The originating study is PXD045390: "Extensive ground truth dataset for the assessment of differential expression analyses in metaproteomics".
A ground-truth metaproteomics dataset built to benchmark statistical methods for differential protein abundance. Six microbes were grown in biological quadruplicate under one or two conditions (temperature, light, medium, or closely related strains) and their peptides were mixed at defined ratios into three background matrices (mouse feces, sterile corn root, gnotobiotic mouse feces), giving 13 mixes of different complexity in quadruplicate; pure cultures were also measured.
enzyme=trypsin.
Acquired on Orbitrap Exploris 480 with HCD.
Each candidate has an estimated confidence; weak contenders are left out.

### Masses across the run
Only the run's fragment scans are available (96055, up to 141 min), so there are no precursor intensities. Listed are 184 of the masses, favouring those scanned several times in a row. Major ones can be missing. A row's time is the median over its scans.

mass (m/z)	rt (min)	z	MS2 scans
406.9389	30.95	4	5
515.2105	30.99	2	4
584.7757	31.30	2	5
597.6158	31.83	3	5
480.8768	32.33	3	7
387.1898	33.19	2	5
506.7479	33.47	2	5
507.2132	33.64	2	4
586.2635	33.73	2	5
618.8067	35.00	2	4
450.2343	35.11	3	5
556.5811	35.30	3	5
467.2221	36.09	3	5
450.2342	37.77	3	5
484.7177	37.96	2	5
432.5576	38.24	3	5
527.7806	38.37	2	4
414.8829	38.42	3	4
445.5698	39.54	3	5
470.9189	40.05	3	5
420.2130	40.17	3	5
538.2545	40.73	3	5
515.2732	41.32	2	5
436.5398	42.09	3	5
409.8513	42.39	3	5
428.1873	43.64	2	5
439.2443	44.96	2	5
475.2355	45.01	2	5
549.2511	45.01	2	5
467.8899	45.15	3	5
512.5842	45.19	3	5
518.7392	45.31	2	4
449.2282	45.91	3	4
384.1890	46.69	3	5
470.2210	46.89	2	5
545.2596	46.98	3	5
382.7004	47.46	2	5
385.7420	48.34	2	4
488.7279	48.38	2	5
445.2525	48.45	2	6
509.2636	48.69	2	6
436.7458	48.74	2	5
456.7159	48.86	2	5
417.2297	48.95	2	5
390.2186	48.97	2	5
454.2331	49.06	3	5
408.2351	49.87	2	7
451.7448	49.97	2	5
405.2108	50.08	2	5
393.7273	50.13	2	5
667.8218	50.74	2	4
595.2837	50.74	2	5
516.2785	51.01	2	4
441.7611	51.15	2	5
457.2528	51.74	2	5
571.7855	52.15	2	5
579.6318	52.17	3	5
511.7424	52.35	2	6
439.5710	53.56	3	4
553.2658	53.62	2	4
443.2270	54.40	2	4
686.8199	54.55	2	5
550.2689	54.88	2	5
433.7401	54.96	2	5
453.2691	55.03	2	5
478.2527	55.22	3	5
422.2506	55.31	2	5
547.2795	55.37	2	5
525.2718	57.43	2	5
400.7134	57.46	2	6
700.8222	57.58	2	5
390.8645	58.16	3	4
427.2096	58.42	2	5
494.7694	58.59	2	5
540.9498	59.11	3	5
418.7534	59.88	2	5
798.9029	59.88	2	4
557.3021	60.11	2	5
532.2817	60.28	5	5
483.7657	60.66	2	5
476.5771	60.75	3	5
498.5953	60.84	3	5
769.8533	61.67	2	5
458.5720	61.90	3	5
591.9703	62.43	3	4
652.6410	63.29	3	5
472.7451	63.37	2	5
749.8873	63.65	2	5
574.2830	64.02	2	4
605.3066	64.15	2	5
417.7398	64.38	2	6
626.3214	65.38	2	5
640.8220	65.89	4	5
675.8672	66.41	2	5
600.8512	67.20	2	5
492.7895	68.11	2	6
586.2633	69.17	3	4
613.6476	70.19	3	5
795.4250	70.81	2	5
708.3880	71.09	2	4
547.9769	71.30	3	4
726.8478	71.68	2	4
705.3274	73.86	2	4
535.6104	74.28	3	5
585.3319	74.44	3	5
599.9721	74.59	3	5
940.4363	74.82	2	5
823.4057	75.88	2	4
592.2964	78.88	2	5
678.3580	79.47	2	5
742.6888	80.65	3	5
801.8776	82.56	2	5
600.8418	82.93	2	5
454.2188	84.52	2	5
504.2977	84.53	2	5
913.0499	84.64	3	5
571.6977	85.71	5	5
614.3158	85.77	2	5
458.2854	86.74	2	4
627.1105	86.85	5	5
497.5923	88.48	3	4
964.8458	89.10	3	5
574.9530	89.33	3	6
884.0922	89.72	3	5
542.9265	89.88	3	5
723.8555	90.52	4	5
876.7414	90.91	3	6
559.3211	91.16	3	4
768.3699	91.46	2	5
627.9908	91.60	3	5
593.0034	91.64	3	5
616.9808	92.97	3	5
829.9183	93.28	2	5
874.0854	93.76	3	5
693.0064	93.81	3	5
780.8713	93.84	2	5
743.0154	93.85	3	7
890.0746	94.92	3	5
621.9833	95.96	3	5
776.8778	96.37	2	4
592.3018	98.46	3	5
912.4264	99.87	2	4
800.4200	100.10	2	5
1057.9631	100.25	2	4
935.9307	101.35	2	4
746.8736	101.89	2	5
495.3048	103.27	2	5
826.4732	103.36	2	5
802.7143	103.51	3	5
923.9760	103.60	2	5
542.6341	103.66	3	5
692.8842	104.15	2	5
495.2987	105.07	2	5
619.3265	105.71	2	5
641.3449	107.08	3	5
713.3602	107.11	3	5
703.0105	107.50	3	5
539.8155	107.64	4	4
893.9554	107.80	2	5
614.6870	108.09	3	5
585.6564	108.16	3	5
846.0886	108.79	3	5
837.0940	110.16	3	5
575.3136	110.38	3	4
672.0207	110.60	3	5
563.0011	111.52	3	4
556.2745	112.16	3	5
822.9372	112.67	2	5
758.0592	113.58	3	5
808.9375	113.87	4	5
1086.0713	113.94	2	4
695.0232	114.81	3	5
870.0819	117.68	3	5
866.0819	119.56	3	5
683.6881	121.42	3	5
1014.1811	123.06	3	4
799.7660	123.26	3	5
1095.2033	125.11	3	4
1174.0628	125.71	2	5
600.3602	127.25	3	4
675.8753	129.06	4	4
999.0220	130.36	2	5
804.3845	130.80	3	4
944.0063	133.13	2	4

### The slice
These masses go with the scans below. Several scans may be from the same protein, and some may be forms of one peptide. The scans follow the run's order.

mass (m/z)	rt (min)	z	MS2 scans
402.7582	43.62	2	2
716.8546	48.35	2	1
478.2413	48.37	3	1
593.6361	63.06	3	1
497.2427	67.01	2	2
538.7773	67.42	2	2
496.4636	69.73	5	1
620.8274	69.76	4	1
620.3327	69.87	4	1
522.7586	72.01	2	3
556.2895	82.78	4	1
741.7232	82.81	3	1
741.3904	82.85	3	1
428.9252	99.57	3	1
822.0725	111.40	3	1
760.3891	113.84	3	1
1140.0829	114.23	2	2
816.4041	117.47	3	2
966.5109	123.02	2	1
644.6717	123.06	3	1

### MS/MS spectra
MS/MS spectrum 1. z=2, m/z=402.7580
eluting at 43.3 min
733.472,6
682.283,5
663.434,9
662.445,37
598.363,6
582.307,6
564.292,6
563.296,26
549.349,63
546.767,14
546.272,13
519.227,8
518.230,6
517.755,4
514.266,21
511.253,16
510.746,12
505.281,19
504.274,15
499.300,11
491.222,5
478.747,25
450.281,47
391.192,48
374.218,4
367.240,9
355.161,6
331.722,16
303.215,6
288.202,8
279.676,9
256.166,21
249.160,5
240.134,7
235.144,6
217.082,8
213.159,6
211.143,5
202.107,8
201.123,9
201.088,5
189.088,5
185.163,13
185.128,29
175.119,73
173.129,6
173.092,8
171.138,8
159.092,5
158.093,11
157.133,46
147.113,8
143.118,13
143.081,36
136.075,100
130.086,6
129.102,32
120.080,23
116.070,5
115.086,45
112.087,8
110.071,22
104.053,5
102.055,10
Annotated peaks: {"Imm-R-NH3": 112.09, "a2": 115.09, "Imm-F": 120.08, "b2": 143.08, "y1-NH3": 158.09, "y1": 175.12, "b3": 256.17, "y2": 303.22, "y5²⁺": 331.72, "y6²⁺": 367.24, "y3": 450.28, "y4": 549.35, "y5": 662.45, "y6": 733.47}
Leading candidate: AALVFKR [99%]

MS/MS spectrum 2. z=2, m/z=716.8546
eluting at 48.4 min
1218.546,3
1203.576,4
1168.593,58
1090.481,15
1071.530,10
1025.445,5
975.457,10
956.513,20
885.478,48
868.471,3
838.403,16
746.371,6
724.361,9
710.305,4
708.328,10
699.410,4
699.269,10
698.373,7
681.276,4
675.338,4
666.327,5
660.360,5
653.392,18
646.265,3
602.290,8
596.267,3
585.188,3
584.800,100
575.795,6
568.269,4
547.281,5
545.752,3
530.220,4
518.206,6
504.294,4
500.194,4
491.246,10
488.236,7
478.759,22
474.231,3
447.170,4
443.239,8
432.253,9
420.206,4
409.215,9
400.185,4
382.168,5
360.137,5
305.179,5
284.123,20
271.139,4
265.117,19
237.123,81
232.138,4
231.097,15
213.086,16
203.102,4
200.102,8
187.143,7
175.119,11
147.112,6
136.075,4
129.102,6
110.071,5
Annotated peaks: {"y1-H2O": 129.10, "Imm-Y": 136.08, "y1": 147.11, "int. PD": 213.09, "a2": 237.12, "b2": 265.12, "int. PDA": 284.12, "y3": 432.25, "y7²⁺": 443.24, "y8²⁺": 478.76, "b5-H2O": 530.22, "y4": 547.28, "y10-H2O²⁺": 575.80, "y10²⁺": 584.80, "y5": 660.36, "y11²⁺": 666.33, "parent-NH3²⁺": 708.33, "y7": 885.48, "y8": 956.51, "y9": 1071.53, "y10": 1168.59}
Leading candidate: TYPDAPQIDREK [99%]
Likely interfering peptide: TEIDHNSIDYAR, charge 2, m/z 717.33; its peaks: y1 175.12, b2 231.10, y3 409.22, b5 596.27, b6 710.31, y6 724.36, y7 838.40, y8 975.46, b9 1025.45, y9 1090.48, y10 1203.58

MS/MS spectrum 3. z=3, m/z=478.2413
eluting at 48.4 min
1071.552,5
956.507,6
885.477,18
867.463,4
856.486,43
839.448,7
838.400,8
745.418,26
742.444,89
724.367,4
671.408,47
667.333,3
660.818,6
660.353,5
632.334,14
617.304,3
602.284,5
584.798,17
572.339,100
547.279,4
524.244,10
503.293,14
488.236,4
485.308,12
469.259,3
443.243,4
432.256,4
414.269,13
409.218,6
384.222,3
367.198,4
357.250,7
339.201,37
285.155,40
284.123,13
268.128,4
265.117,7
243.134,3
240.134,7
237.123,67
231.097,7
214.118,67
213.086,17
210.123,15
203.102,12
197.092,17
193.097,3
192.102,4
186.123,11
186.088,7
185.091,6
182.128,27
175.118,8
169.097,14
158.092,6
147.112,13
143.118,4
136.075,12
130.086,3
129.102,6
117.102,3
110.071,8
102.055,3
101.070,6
The same neutral mass as scan 2, in a different charge state and at about the same time. Recurring here: scan 2's y1, y3, y4, y7, y7²⁺, y8, y9 and y10²⁺.
Annotated peaks: {"Imm-Q": 101.07, "Imm-E": 102.06, "y1-H2O": 129.10, "y1-NH3": 130.09, "Imm-Y": 136.08, "y1": 147.11, "a2": 237.12, "b2": 265.12, "y3": 432.26, "y7²⁺": 443.24, "y4": 547.28, "y10²⁺": 584.80, "y7-H2O": 867.46, "y7": 885.48, "y8": 956.51, "y9": 1071.55}
Leading candidate: TYPDAPQIDREK [99%]
Likely interfering peptide: VNAVSAGPIK, charge 2, m/z 478.28; its peaks: b2 214.12, b3 285.16, y3 357.25, b4 384.22, y4 414.27, y5 485.31, y6 572.34, y7 671.41, y8 742.44, y9 856.49

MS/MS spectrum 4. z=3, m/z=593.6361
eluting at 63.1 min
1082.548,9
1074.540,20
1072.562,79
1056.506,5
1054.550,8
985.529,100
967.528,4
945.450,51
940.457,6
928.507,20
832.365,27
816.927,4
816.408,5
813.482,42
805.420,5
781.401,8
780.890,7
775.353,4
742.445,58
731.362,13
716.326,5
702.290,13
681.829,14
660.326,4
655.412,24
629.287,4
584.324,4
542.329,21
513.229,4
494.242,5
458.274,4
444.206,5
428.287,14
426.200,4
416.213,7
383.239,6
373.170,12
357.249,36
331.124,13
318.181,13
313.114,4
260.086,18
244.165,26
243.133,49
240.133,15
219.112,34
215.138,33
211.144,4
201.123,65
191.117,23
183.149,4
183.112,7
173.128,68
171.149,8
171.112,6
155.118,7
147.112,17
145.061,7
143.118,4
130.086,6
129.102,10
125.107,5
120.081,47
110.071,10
Annotated peaks: {"Imm-H": 110.07, "Imm-F": 120.08, "y1-H2O": 129.10, "y1-NH3": 130.09, "y1": 147.11, "a2": 191.12, "b2": 219.11, "b3": 318.18, "y3": 383.24, "y12²⁺": 681.83, "y13²⁺": 731.36, "y14²⁺": 780.89, "y15²⁺": 816.41, "y8": 940.46}
Leading candidate: FAVVGIDHGHTFDHVK [90%]
Likely interfering peptide: LSGDASLNAPIK, charge 2, m/z 593.33; its peaks: b2 201.12, y3 357.25, b4 373.17, y4 428.29, b5 444.21, y5 542.33, y6 655.41, y7 742.45, y8 813.48, y9 928.51, y10 985.53, y11 1072.56

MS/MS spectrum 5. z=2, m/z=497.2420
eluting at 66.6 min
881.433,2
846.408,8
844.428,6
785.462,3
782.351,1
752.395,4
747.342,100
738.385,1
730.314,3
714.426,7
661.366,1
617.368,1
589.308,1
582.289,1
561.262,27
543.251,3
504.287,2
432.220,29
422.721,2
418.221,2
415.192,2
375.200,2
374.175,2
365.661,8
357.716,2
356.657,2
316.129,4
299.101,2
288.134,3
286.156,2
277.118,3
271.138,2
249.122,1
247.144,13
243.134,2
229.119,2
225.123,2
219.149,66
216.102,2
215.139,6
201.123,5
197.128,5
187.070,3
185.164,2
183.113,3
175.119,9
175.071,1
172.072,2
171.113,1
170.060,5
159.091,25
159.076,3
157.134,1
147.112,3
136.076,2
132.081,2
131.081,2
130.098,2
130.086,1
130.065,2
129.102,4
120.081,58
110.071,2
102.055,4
Annotated peaks: {"Imm-E": 102.06, "Imm-F": 120.08, "int. EG-CO": 159.08, "Imm-W": 159.09, "y1": 175.12, "int. EG": 187.07, "a2": 219.15, "b2": 247.14, "int. VW": 286.16, "int. WE-CO": 288.13, "int. WE": 316.13, "y6-NH3²⁺": 365.66, "y6²⁺": 374.18, "y3": 375.20, "y4-NH3": 415.19, "y4": 432.22, "y5-H2O": 543.25, "y5": 561.26, "y6-NH3": 730.31, "y6": 747.34, "y7": 846.41}
Leading candidate: FVWEGAER [99%]

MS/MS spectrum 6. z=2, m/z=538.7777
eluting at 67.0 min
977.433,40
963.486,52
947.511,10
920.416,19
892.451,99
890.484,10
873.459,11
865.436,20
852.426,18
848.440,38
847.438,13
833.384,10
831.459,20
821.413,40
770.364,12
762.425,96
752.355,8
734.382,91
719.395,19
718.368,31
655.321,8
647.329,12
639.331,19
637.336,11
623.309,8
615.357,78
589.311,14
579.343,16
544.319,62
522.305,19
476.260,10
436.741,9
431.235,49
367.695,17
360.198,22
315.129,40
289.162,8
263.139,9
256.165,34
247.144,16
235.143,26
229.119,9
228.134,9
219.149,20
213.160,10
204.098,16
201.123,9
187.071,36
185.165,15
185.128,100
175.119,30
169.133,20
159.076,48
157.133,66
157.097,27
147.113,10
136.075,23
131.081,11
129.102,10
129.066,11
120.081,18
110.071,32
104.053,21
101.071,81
Annotated peaks: {"Imm-Q": 101.07, "Imm-F": 120.08, "a2": 159.08, "y1": 175.12, "b2": 187.07, "y2": 289.16, "b3": 315.13, "y3": 360.20, "y4": 431.24, "y5": 544.32, "y6": 615.36, "y7": 762.43, "y8-NH3": 873.46, "y8": 890.48}
Leading candidate: DAQFALAANR [99%]
Likely interfering peptide: IAASPDVTFR, charge 2, m/z 538.79; its peaks: b2 185.13, b3 256.17, y4 522.31, y6 734.38, y7 821.41, y8 892.45, y9 963.49

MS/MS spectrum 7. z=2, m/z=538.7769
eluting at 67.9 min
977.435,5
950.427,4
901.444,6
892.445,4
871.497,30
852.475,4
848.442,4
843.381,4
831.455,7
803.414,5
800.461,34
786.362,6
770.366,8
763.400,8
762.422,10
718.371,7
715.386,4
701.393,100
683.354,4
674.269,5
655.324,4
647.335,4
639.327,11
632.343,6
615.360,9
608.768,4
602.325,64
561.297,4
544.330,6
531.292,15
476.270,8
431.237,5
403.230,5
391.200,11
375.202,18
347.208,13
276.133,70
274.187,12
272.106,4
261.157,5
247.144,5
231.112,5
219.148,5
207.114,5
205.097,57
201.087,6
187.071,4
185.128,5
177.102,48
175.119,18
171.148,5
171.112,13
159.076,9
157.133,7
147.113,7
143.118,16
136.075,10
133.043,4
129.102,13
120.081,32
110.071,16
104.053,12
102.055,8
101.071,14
The same precursor as scan 6. Shared peaks include scan 6's b2, y1, y4, y5, y6 and y7.
Annotated peaks: {"Imm-Q": 101.07, "Imm-F": 120.08, "a2": 159.08, "y1": 175.12, "b2": 187.07, "y4": 431.24, "y5": 544.33, "y6": 615.36, "y7": 762.42}
Leading candidate: DAQFALAANR [90%]
Likely interfering peptide: GFAVVAQEVR, charge 2, m/z 538.30; its peaks: b2 205.10, y2 274.19, b3 276.13, b4 375.20, y3 403.23, y4 531.29, y5 602.33, y6 701.39, y7 800.46, y8 871.50

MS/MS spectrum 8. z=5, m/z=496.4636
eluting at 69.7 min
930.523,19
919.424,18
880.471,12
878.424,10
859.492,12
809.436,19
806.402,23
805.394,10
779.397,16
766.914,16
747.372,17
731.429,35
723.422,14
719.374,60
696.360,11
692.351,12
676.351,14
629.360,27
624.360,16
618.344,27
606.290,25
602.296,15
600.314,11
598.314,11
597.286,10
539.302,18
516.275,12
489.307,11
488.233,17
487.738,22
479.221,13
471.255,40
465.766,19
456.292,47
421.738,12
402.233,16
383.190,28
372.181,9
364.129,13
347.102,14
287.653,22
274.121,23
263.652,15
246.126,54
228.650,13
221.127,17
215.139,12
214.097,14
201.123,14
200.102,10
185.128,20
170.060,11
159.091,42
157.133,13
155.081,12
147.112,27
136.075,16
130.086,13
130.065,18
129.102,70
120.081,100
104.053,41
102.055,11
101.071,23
Annotated peaks: {"a2": 101.07, "Imm-E": 102.06, "Imm-M": 104.05, "b3-H2O²⁺": 120.08, "y1-H2O": 129.10, "y1-NH3": 130.09, "y1": 147.11, "y7-NH3²⁺": 421.74, "y8²⁺": 465.77, "b5": 471.26, "y4": 489.31, "y9²⁺": 539.30, "b6": 602.30, "y5": 618.34, "b14-H2O²⁺": 692.35, "y6": 731.43, "y14²⁺": 766.91, "y7": 859.49, "y8": 930.52}
Leading candidate: AGKDVMTDKPGVTTFAQLEDVKK [99%]

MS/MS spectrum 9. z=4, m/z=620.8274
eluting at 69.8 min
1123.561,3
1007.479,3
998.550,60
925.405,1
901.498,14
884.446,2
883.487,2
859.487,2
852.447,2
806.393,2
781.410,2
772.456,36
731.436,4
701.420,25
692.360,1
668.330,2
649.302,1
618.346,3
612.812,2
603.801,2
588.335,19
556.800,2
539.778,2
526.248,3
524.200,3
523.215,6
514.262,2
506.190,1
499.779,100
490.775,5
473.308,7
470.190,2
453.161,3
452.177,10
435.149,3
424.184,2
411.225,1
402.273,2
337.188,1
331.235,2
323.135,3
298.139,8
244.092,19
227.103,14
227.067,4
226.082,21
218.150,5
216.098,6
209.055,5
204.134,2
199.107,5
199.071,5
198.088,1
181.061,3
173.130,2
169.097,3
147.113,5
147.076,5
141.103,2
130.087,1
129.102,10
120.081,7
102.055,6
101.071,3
Annotated peaks: {"Imm-Q": 101.07, "y1-H2O": 129.10, "y1-NH3": 130.09, "y1": 147.11, "y2": 218.15, "y3": 331.24, "y4": 402.27, "y5": 473.31, "y6": 588.34, "y7": 701.42, "y22-H2O²⁺": 1123.56}
Leading candidate: LTDAYQASILQQTGTADLDAAIAK at M+2 [90%]

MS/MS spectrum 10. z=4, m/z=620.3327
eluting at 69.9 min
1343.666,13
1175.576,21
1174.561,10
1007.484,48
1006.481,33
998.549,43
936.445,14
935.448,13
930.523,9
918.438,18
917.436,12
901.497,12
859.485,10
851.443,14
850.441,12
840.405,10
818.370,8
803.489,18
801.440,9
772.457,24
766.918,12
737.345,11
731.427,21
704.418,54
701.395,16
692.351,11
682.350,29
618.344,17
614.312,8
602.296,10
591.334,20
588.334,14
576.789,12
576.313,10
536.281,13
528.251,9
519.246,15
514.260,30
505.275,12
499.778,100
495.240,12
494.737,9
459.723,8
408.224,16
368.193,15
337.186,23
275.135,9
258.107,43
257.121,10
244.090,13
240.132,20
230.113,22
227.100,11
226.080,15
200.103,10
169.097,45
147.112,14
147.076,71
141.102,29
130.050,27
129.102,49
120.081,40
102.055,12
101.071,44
The same neutral mass as scan 8, in a different charge state and at about the same time. The peaks in common include that scan's b6, y1, y5, y6, y7, y8 and y14²⁺.
Annotated peaks: {"a2": 101.07, "Imm-E": 102.06, "b3-H2O²⁺": 120.08, "y1-H2O": 129.10, "y1": 147.11, "b3-NH3": 240.13, "b6": 602.30, "y5": 618.34, "b14-H2O²⁺": 692.35, "y6": 731.43, "y14²⁺": 766.92, "b8": 818.37, "y7": 859.49, "y8": 930.52}
Leading candidate: AGKDVMTDKPGVTTFAQLEDVKK [90%]
Likely interfering peptide: APPPATDSPTAPAPAPAAQQ, charge 3, m/z 619.31; its peaks: y1 147.08, b2 169.10, y2 275.14, y5 514.26, y7 682.35, b8 737.35, y9 850.44, b10 935.45, b11 1006.48

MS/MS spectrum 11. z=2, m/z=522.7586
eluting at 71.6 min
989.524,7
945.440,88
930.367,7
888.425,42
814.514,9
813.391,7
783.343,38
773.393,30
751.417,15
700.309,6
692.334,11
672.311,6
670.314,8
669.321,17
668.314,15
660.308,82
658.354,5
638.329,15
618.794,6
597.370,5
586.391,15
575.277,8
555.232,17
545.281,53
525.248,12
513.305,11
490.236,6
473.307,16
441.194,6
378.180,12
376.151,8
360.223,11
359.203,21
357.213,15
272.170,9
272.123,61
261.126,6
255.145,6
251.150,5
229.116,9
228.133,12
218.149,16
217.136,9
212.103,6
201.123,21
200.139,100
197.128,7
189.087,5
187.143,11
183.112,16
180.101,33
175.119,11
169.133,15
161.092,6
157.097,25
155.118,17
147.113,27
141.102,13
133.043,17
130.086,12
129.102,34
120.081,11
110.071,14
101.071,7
Annotated peaks: {"a2": 129.10, "b2": 157.10, "y1": 175.12, "int. DI-CO": 201.12, "int. DI": 229.12, "y2-NH3": 255.15, "b3": 272.12, "y2": 272.17, "y3": 359.20, "y4": 545.28, "y5": 660.31, "y6": 773.39, "y7": 888.43, "y8": 945.44}
Leading candidate: VGDIDWSPR [99%]
Likely interfering peptide: NITSC(cam)THLLFC(cam)AK, charge 3, m/z 522.26; its peaks: y1 147.11, y2 218.15, b2 228.13, y3 378.18, y4 525.25, y5 638.33, y6 751.42, y8 989.52

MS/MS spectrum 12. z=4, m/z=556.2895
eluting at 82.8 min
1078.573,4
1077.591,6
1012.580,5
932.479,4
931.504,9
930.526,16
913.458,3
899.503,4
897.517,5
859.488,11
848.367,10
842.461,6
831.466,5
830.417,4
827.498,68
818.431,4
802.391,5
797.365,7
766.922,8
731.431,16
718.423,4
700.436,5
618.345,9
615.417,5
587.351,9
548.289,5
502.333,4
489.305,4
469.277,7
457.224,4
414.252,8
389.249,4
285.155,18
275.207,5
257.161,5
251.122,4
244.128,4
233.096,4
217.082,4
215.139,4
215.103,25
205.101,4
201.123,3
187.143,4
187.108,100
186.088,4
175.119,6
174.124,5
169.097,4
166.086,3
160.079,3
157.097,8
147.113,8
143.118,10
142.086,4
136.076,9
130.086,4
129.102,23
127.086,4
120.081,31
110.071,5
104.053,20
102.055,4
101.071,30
Relative to scan 8, the neutral mass is about 256.15 Da lighter. Shared peaks include that scan's y1, y4, y5, y6, y7, y8 and y14²⁺. Moved by the same mass: scan 8's b5 to 215.10 (b2 here).
Annotated peaks: {"Imm-Q": 101.07, "Imm-E": 102.06, "Imm-M": 104.05, "Imm-F": 120.08, "y1-H2O": 129.10, "y1-NH3": 130.09, "y1": 147.11, "a2": 187.11, "int. VT": 201.12, "int. MT-CO": 205.10, "b2": 215.10, "int. TD": 217.08, "int. MT": 233.10, "int. DK": 244.13, "y2": 275.21, "y4": 489.31, "y5": 618.35, "y6": 731.43, "y14²⁺": 766.92, "y7-NH3": 842.46, "y7": 859.49, "y8": 930.53, "y9": 1077.59}
Leading candidate: DVMTDKPGVTTFAQLEDVKK [99%]
Likely interfering peptide: VGQPDLLTIR, charge 2, m/z 556.32; its peaks: b2 157.10, y1 175.12, b3 285.16, y3 389.25, y4 502.33, y5 615.42, y7 827.50, y9 1012.58

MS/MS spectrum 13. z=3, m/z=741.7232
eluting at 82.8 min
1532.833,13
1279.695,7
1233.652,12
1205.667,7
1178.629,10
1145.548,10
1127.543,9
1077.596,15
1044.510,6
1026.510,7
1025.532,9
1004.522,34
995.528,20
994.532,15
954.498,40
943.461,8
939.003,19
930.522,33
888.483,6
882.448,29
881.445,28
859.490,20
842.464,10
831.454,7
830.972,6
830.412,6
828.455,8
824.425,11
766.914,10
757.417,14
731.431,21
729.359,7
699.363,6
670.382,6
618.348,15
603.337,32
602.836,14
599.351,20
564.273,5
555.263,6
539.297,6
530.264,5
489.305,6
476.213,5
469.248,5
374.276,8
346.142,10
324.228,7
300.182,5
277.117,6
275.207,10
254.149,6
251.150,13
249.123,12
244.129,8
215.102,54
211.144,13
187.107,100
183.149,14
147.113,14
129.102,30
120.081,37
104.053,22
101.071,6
Annotated peaks: {"Imm-Q": 101.07, "Imm-M": 104.05, "Imm-F": 120.08, "y1-H2O": 129.10, "y1": 147.11, "a2": 187.11, "b2": 215.10, "int. DK": 244.13, "int. TF": 249.12, "int. PGV": 254.15, "y2": 275.21, "b3": 346.14, "y3": 374.28, "int. MTDK": 476.21, "y4": 489.31, "y9²⁺": 539.30, "b11-H2O²⁺": 564.27, "y5": 618.35, "y6": 731.43, "y14²⁺": 766.91, "y15²⁺": 830.97, "y7-NH3": 842.46, "y7": 859.49, "y16²⁺": 888.48, "y8": 930.52, "y17²⁺": 939.00, "b9": 943.46, "y18-H2O²⁺": 995.53, "y18²⁺": 1004.52, "b10": 1044.51, "y9": 1077.60, "b11-H2O": 1127.54, "b11": 1145.55, "y10": 1178.63, "y11": 1279.70, "y14": 1532.83}
Leading candidate: DVMTDKPGVTTFAQLEDVKK at M+1 [99%]

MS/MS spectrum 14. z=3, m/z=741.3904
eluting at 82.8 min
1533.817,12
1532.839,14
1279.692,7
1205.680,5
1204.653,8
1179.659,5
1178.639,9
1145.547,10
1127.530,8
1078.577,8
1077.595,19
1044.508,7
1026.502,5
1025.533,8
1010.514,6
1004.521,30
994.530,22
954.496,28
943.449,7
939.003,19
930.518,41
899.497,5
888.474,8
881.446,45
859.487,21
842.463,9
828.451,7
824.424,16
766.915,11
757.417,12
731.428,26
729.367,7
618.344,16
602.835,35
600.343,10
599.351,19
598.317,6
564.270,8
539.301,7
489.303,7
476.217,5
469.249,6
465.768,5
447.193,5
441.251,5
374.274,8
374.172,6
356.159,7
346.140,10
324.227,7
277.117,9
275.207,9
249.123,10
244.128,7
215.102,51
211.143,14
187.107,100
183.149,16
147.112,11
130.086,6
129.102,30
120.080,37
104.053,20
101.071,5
The same neutral mass as scan 12, at another charge and at about the same time. The peaks in common include scan 12's y2, y4, y5, y6, y7, y8, y9 and y14²⁺.
Annotated peaks: {"Imm-Q": 101.07, "Imm-M": 104.05, "Imm-F": 120.08, "y1-H2O": 129.10, "y1-NH3": 130.09, "y1": 147.11, "a2": 187.11, "b2": 215.10, "int. DK": 244.13, "int. TF": 249.12, "y2": 275.21, "b3": 346.14, "y3": 374.27, "b4": 447.19, "y8²⁺": 465.77, "int. MTDK": 476.22, "y4": 489.30, "y9²⁺": 539.30, "b11-H2O²⁺": 564.27, "y5-H2O": 600.34, "y5": 618.34, "y6": 731.43, "y14²⁺": 766.92, "y7-NH3": 842.46, "y7": 859.49, "y16²⁺": 888.47, "y8": 930.52, "y17²⁺": 939.00, "b9": 943.45, "y18²⁺": 1004.52, "b10-H2O": 1026.50, "b10": 1044.51, "y9": 1077.60, "b11-H2O": 1127.53, "b11": 1145.55, "y10": 1178.64, "y11": 1279.69, "y14": 1532.84}
Leading candidate: DVMTDKPGVTTFAQLEDVKK [90%]
Likely interfering peptide: EFPILGPDSVAAHK, charge 2, m/z 740.90; its peaks: b2 277.12, b3 374.17, y8 824.42, y9 881.45, y10 994.53

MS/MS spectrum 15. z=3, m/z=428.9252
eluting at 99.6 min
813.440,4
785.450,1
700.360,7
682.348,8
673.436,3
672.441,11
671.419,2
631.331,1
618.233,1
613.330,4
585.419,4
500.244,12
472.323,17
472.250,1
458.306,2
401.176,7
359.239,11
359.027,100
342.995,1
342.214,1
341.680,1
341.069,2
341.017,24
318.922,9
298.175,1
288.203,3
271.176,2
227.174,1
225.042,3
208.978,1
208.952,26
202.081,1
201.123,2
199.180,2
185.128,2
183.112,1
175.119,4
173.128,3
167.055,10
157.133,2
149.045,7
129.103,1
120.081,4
Annotated peaks: {"y1": 175.12, "y2-NH3": 271.18, "y2": 288.20, "b6-H2O²⁺": 341.68, "y3-NH3": 342.21, "y3": 359.24, "b3": 401.18, "a4": 472.25, "y4": 472.32, "b4": 500.24, "b5": 613.33, "y6": 672.44, "b6-H2O": 682.35, "b6": 700.36, "a7": 785.45, "b7": 813.44}
Leading candidate: RDEVLSLLALR [99%]

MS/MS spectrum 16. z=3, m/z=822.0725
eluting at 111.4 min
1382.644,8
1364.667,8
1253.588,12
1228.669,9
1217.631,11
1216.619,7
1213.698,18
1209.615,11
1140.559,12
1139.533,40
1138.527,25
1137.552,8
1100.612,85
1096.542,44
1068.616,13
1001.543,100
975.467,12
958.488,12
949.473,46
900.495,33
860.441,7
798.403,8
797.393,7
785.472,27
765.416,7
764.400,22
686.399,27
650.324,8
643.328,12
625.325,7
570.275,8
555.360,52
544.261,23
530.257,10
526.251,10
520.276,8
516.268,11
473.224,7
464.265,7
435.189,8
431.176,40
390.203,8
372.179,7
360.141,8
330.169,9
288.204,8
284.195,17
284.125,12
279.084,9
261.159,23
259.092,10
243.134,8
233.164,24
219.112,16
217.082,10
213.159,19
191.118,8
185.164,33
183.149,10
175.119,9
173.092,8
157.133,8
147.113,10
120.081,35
Annotated peaks: -
Leading candidate: no confident match

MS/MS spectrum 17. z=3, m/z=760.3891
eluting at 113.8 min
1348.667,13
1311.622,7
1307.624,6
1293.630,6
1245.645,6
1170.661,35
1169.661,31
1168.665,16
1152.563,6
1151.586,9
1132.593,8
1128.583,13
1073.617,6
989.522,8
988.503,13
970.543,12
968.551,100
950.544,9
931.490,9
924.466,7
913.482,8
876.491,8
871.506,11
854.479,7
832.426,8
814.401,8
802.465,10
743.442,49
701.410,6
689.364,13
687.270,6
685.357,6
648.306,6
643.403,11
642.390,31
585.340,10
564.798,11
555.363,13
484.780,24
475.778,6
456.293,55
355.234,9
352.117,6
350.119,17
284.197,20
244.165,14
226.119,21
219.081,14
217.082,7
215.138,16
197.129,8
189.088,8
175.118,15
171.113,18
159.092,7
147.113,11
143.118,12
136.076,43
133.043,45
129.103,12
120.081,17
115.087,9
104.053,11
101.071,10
Annotated peaks: {"Imm-Q": 101.07, "Imm-F": 120.08, "Imm-C(cam)": 133.04, "Imm-Y": 136.08, "a2": 143.12, "b2": 171.11, "y1": 175.12, "int. TS": 189.09, "int. VP": 197.13, "int. PQ": 226.12, "b3": 284.20, "b4": 355.23, "y4": 456.29, "y9-H2O²⁺": 475.78, "y9²⁺": 484.78, "y5": 555.36, "y10²⁺": 564.80, "y6": 642.39, "b8": 685.36, "y7": 743.44, "b9-H2O": 814.40, "b9": 832.43, "y8-NH3": 854.48, "y8": 871.51, "b10-H2O": 913.48, "b10": 931.49, "y9-H2O": 950.54, "y9": 968.55, "b11": 988.50, "y10": 1128.58, "b12": 1151.59, "b13": 1311.62, "y12": 1348.67}
Leading candidate: GLLASGGEFVGYC(cam)PQTSVPALR [99%]

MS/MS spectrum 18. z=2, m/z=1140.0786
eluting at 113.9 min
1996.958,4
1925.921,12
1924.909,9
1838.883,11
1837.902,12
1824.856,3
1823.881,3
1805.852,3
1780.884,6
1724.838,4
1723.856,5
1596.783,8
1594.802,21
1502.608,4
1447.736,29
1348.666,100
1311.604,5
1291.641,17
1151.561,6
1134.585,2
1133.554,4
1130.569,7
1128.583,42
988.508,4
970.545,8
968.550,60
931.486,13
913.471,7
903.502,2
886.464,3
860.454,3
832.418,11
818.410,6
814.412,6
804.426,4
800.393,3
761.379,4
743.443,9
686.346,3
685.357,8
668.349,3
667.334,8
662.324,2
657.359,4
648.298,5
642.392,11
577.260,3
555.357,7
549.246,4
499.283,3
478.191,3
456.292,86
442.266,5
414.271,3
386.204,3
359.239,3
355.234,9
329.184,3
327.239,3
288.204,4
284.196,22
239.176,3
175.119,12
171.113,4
Same neutral mass as scan 17, at another charge and at about the same time. Recurring here: that scan's y1, y4, y5, y6, y7, y9, y10 and y12.
Annotated peaks: {"b2": 171.11, "y1": 175.12, "b3": 284.20, "y2": 288.20, "a4": 327.24, "int. LASG": 329.18, "b4": 355.23, "y3": 359.24, "a5": 414.27, "b5": 442.27, "y4": 456.29, "b6": 499.28, "y5": 555.36, "y6": 642.39, "a8": 657.36, "b8-H2O": 667.33, "b8": 685.36, "y7": 743.44, "a9": 804.43, "b9-H2O": 814.41, "b9": 832.42, "b10-H2O": 913.47, "b10": 931.49, "y9": 968.55, "b11": 988.51, "y10": 1128.58, "b12-H2O": 1133.55, "b12": 1151.56, "y11": 1291.64, "b13": 1311.60, "y12": 1348.67, "y13": 1447.74, "y14": 1594.80, "y15": 1723.86, "y16": 1780.88, "b18-H2O": 1805.85, "b18": 1823.88, "y17": 1837.90, "y18": 1924.91, "y18 iso1": 1925.92}
Leading candidate: GLLASGGEFVGYC(cam)PQTSVPALR [99%]

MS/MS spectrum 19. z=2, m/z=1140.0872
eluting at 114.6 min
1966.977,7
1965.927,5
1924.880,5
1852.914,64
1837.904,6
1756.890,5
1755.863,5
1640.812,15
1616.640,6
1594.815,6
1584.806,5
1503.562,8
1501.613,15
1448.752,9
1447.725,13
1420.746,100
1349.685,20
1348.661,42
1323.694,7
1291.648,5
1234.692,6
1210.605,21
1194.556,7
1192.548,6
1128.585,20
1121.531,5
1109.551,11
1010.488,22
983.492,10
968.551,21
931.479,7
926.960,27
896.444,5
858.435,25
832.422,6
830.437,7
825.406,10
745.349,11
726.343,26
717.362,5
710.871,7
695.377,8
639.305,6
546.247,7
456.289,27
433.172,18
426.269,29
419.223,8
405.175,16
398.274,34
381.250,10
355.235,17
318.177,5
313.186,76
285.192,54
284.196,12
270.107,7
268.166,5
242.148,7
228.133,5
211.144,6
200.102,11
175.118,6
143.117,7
The same neutral mass as scan 17, in a different charge state. The peaks in common include scan 17's b4, b9, b10, y1, y4, y9, y10 and y12.
Annotated peaks: {"a2": 143.12, "y1": 175.12, "b3": 284.20, "b4": 355.24, "y4": 456.29, "b9": 832.42, "b10": 931.48, "y9": 968.55, "y10": 1128.59, "y11": 1291.65, "y12": 1348.66, "y13": 1447.73, "y14": 1594.82, "y17": 1837.90}
Leading candidate: GLLASGGEFVGYC(cam)PQTSVPALR [90%]
Likely interfering peptide: AAGILPDGYPITVNAVSGYTGGGK, charge 2, m/z 1139.59; its peaks: b3 200.10, b4 313.19, y4 318.18, y5 419.22, b5 426.27, y7 639.31, y8 726.34, y9 825.41, b9 858.44, y10 896.44, y11 1010.49, y12 1109.55, y13 1210.61, y14 1323.69, y15 1420.75, y18 1755.86, y19 1852.91

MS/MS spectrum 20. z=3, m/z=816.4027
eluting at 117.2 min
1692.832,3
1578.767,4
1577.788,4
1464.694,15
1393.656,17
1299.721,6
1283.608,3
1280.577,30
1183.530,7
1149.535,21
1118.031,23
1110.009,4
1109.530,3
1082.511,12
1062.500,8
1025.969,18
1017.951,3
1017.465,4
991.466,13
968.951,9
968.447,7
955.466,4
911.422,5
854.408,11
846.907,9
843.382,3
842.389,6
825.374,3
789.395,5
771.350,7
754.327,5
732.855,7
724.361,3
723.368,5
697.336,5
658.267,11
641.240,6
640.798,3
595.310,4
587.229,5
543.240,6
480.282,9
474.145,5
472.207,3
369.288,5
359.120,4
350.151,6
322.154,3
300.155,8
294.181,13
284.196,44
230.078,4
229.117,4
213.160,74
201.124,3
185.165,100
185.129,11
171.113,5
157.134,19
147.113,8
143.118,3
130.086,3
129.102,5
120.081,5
Annotated peaks: {"Imm-F": 120.08, "y1-H2O": 129.10, "y1-NH3": 130.09, "int. VA-CO": 143.12, "y1": 147.11, "int. AL-CO": 157.13, "int. VA": 171.11, "int. AL": 185.13, "a2": 185.17, "int. LD-CO": 201.12, "b2": 213.16, "int. LD": 229.12, "int. DN": 230.08, "b3": 284.20, "y2": 294.18, "int. ALD": 300.16, "int. DNE": 359.12, "int. LDNE": 472.21, "int. DNED": 474.15, "y4": 480.28, "y5": 595.31, "y11²⁺": 640.80, "y12²⁺": 697.34, "y6": 723.37, "y13²⁺": 732.86, "y14²⁺": 789.40, "y15²⁺": 846.91, "y7": 854.41, "y16²⁺": 911.42, "y17²⁺": 968.45, "y17²⁺ iso1": 968.95, "y8": 991.47, "y18-NH3²⁺": 1017.47, "y18²⁺": 1025.97, "y9": 1062.50, "y19²⁺": 1082.51, "y20²⁺": 1118.03, "y10": 1149.54, "y11": 1280.58, "y12": 1393.66, "y13": 1464.69, "y14": 1577.79, "y15": 1692.83}
Leading candidate: LVALDNEDLAIMSAHMQDSVFK [99%]

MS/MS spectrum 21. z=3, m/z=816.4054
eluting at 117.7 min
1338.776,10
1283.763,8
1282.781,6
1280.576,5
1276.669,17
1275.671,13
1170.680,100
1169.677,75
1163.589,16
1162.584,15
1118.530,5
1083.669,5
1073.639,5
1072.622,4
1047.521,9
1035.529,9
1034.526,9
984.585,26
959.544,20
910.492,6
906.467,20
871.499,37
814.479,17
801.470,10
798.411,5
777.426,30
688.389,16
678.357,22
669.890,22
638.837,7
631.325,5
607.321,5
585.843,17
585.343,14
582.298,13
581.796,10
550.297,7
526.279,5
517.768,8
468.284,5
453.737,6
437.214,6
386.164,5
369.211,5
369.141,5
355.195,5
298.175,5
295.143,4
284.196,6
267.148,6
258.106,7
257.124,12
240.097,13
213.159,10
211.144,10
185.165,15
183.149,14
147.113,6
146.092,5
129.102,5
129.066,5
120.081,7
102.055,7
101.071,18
The same precursor as scan 20 and at about the same time. Recurring here: that scan's b2, b3, y1 and y11.
Annotated peaks: {"Imm-Q": 101.07, "Imm-E": 102.06, "Imm-F": 120.08, "y1-H2O": 129.10, "y1": 147.11, "a2": 185.17, "b2": 213.16, "b3": 284.20, "y11": 1280.58}
Leading candidate: LVALDNEDLAIMSAHMQDSVFK [60%]; else none of these [40%]
Likely interfering peptide: VAHELGAVEQQLPLSAIGEEILK, charge 3, m/z 815.45; its peaks: b4 437.21, b5 550.30, b6 607.32, b7 678.36, y6 688.39, b8 777.43, y7 801.47, b9 906.47, y9 959.54, b10 1034.53, y10 1072.62, b11 1162.58, y11 1169.68, b12 1275.67

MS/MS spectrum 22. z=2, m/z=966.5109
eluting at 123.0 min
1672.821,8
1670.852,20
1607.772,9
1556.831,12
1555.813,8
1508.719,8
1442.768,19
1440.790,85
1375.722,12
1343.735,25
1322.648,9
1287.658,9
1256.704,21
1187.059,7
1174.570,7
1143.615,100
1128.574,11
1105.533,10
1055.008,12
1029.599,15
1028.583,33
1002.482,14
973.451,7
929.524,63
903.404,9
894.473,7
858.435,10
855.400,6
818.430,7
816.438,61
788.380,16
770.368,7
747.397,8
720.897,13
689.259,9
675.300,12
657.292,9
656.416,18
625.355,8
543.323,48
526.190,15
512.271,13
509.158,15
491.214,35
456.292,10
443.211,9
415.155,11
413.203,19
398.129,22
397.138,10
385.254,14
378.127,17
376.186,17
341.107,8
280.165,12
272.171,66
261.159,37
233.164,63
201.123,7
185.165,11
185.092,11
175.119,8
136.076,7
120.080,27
Annotated peaks: {"Imm-F": 120.08, "y1": 175.12, "int. PS": 185.09, "int. SI": 201.12, "a2": 233.16, "b2": 261.16, "y2": 272.17, "b3": 376.19, "int. FDD": 378.13, "y3": 385.25, "int. DPSI": 413.20, "y4": 456.29, "b4": 491.21, "int. PSIDV": 512.27, "y5": 543.32, "int. PSIDVI": 625.36, "y6": 656.42, "b6-H2O": 657.29, "b6": 675.30, "y13²⁺": 720.90, "b7-H2O": 770.37, "b7": 788.38, "y7": 816.44, "b8": 903.40, "y8": 929.52, "b9": 1002.48, "y9": 1028.58, "y10": 1143.62, "y11": 1256.70, "y12": 1343.74, "y13": 1440.79, "y14": 1555.81, "y15": 1670.85}
Leading candidate: LFDDPSIDVIC(cam)ISAIPR at M+1 [90%]

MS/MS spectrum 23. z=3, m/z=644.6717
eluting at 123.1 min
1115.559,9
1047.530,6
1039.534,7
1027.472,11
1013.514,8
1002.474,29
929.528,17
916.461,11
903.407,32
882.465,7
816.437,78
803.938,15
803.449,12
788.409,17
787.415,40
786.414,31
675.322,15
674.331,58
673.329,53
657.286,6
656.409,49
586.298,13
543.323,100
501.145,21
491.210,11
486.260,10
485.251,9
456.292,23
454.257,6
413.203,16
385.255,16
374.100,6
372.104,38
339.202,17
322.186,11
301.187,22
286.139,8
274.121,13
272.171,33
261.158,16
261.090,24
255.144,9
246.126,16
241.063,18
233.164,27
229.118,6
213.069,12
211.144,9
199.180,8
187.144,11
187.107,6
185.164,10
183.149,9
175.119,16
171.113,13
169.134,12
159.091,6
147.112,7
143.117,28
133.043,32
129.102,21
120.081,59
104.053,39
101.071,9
Annotated peaks: {"Imm-F": 120.08, "Imm-C(cam)": 133.04, "y1": 175.12, "int. IP-CO": 183.15, "int. IP": 211.14, "int. ID": 229.12, "a2": 233.16, "int. IC(cam)-CO": 246.13, "y2-NH3": 255.14, "b2": 261.16, "y2": 272.17, "int. IC(cam)": 274.12, "y3": 385.26, "int. DPSI": 413.20, "y4": 456.29, "b4": 491.21, "y5": 543.32, "y6": 656.41, "b6-H2O": 657.29, "y7": 816.44, "b8": 903.41, "y8": 929.53, "b9": 1002.47, "b10": 1115.56}
Leading candidate: LFDDPSIDVIC(cam)ISAIPR at M+1 [99%]

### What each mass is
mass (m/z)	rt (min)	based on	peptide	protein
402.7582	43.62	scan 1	AALVFKR	DUF2948 family protein (A0A154IH89)
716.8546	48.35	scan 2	TYPDAPQIDREK	GFO/IDH/MocA family oxidoreductase (Q1M8E5)
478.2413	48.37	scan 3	TYPDAPQIDREK	GFO/IDH/MocA family oxidoreductase (Q1M8E5)
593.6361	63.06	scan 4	FAVVGIDHGHTFDHVK	GFO/IDH/MocA family oxidoreductase (Q1M8E5)
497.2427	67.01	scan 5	FVWEGAER	DUF2948 family protein (A0A154IH89)
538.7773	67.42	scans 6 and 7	DAQFALAANR	DUF2948 family protein (A0A154IH89)
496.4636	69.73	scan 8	AGKDVMTDKPGVTTFAQLEDVKK	GFO/IDH/MocA family oxidoreductase (Q1M8E5)
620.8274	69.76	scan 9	LTDAYQASILQQTGTADLDAAIAK at M+2	-
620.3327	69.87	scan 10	AGKDVMTDKPGVTTFAQLEDVKK	GFO/IDH/MocA family oxidoreductase (Q1M8E5)
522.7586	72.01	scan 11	VGDIDWSPR	DUF2948 family protein (A0A154IH89)
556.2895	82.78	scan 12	DVMTDKPGVTTFAQLEDVKK	GFO/IDH/MocA family oxidoreductase (Q1M8E5)
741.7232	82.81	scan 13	DVMTDKPGVTTFAQLEDVKK at M+1	GFO/IDH/MocA family oxidoreductase (Q1M8E5)
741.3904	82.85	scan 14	DVMTDKPGVTTFAQLEDVKK	GFO/IDH/MocA family oxidoreductase (Q1M8E5)
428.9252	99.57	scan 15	RDEVLSLLALR	DUF2948 family protein (A0A154IH89)
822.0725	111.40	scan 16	not assigned	-
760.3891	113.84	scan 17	GLLASGGEFVGYC(cam)PQTSVPALR	GFO/IDH/MocA family oxidoreductase (Q1M8E5)
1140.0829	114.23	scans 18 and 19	GLLASGGEFVGYC(cam)PQTSVPALR	GFO/IDH/MocA family oxidoreductase (Q1M8E5)
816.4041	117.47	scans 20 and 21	LVALDNEDLAIMSAHMQDSVFK	DUF2948 family protein (A0A154IH89)
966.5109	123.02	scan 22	LFDDPSIDVIC(cam)ISAIPR at M+1	GFO/IDH/MocA family oxidoreductase (Q1M8E5)
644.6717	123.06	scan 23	LFDDPSIDVIC(cam)ISAIPR at M+1	GFO/IDH/MocA family oxidoreductase (Q1M8E5)

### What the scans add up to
- Scans 1, 5, 6, 7, 11, 15 and 20: 6 peptides of DUF2948 family protein (A4A59_19560, A0A154IH89, Rhizobium leguminosarum). These scans cover residues 6-54, 64-70 and 84-94 of its 143 residues. Scan 21 may belong here too.
- Scans 2, 3, 4, 8, 10, 12, 13, 14, 17, 18, 19, 22 and 23: 6 peptides of GFO/IDH/MocA family oxidoreductase (pRL90297, Q1M8E5, Rhizobium johnstonii). These scans cover residues 4-41, 47-75 and 87-109 of its 336 residues.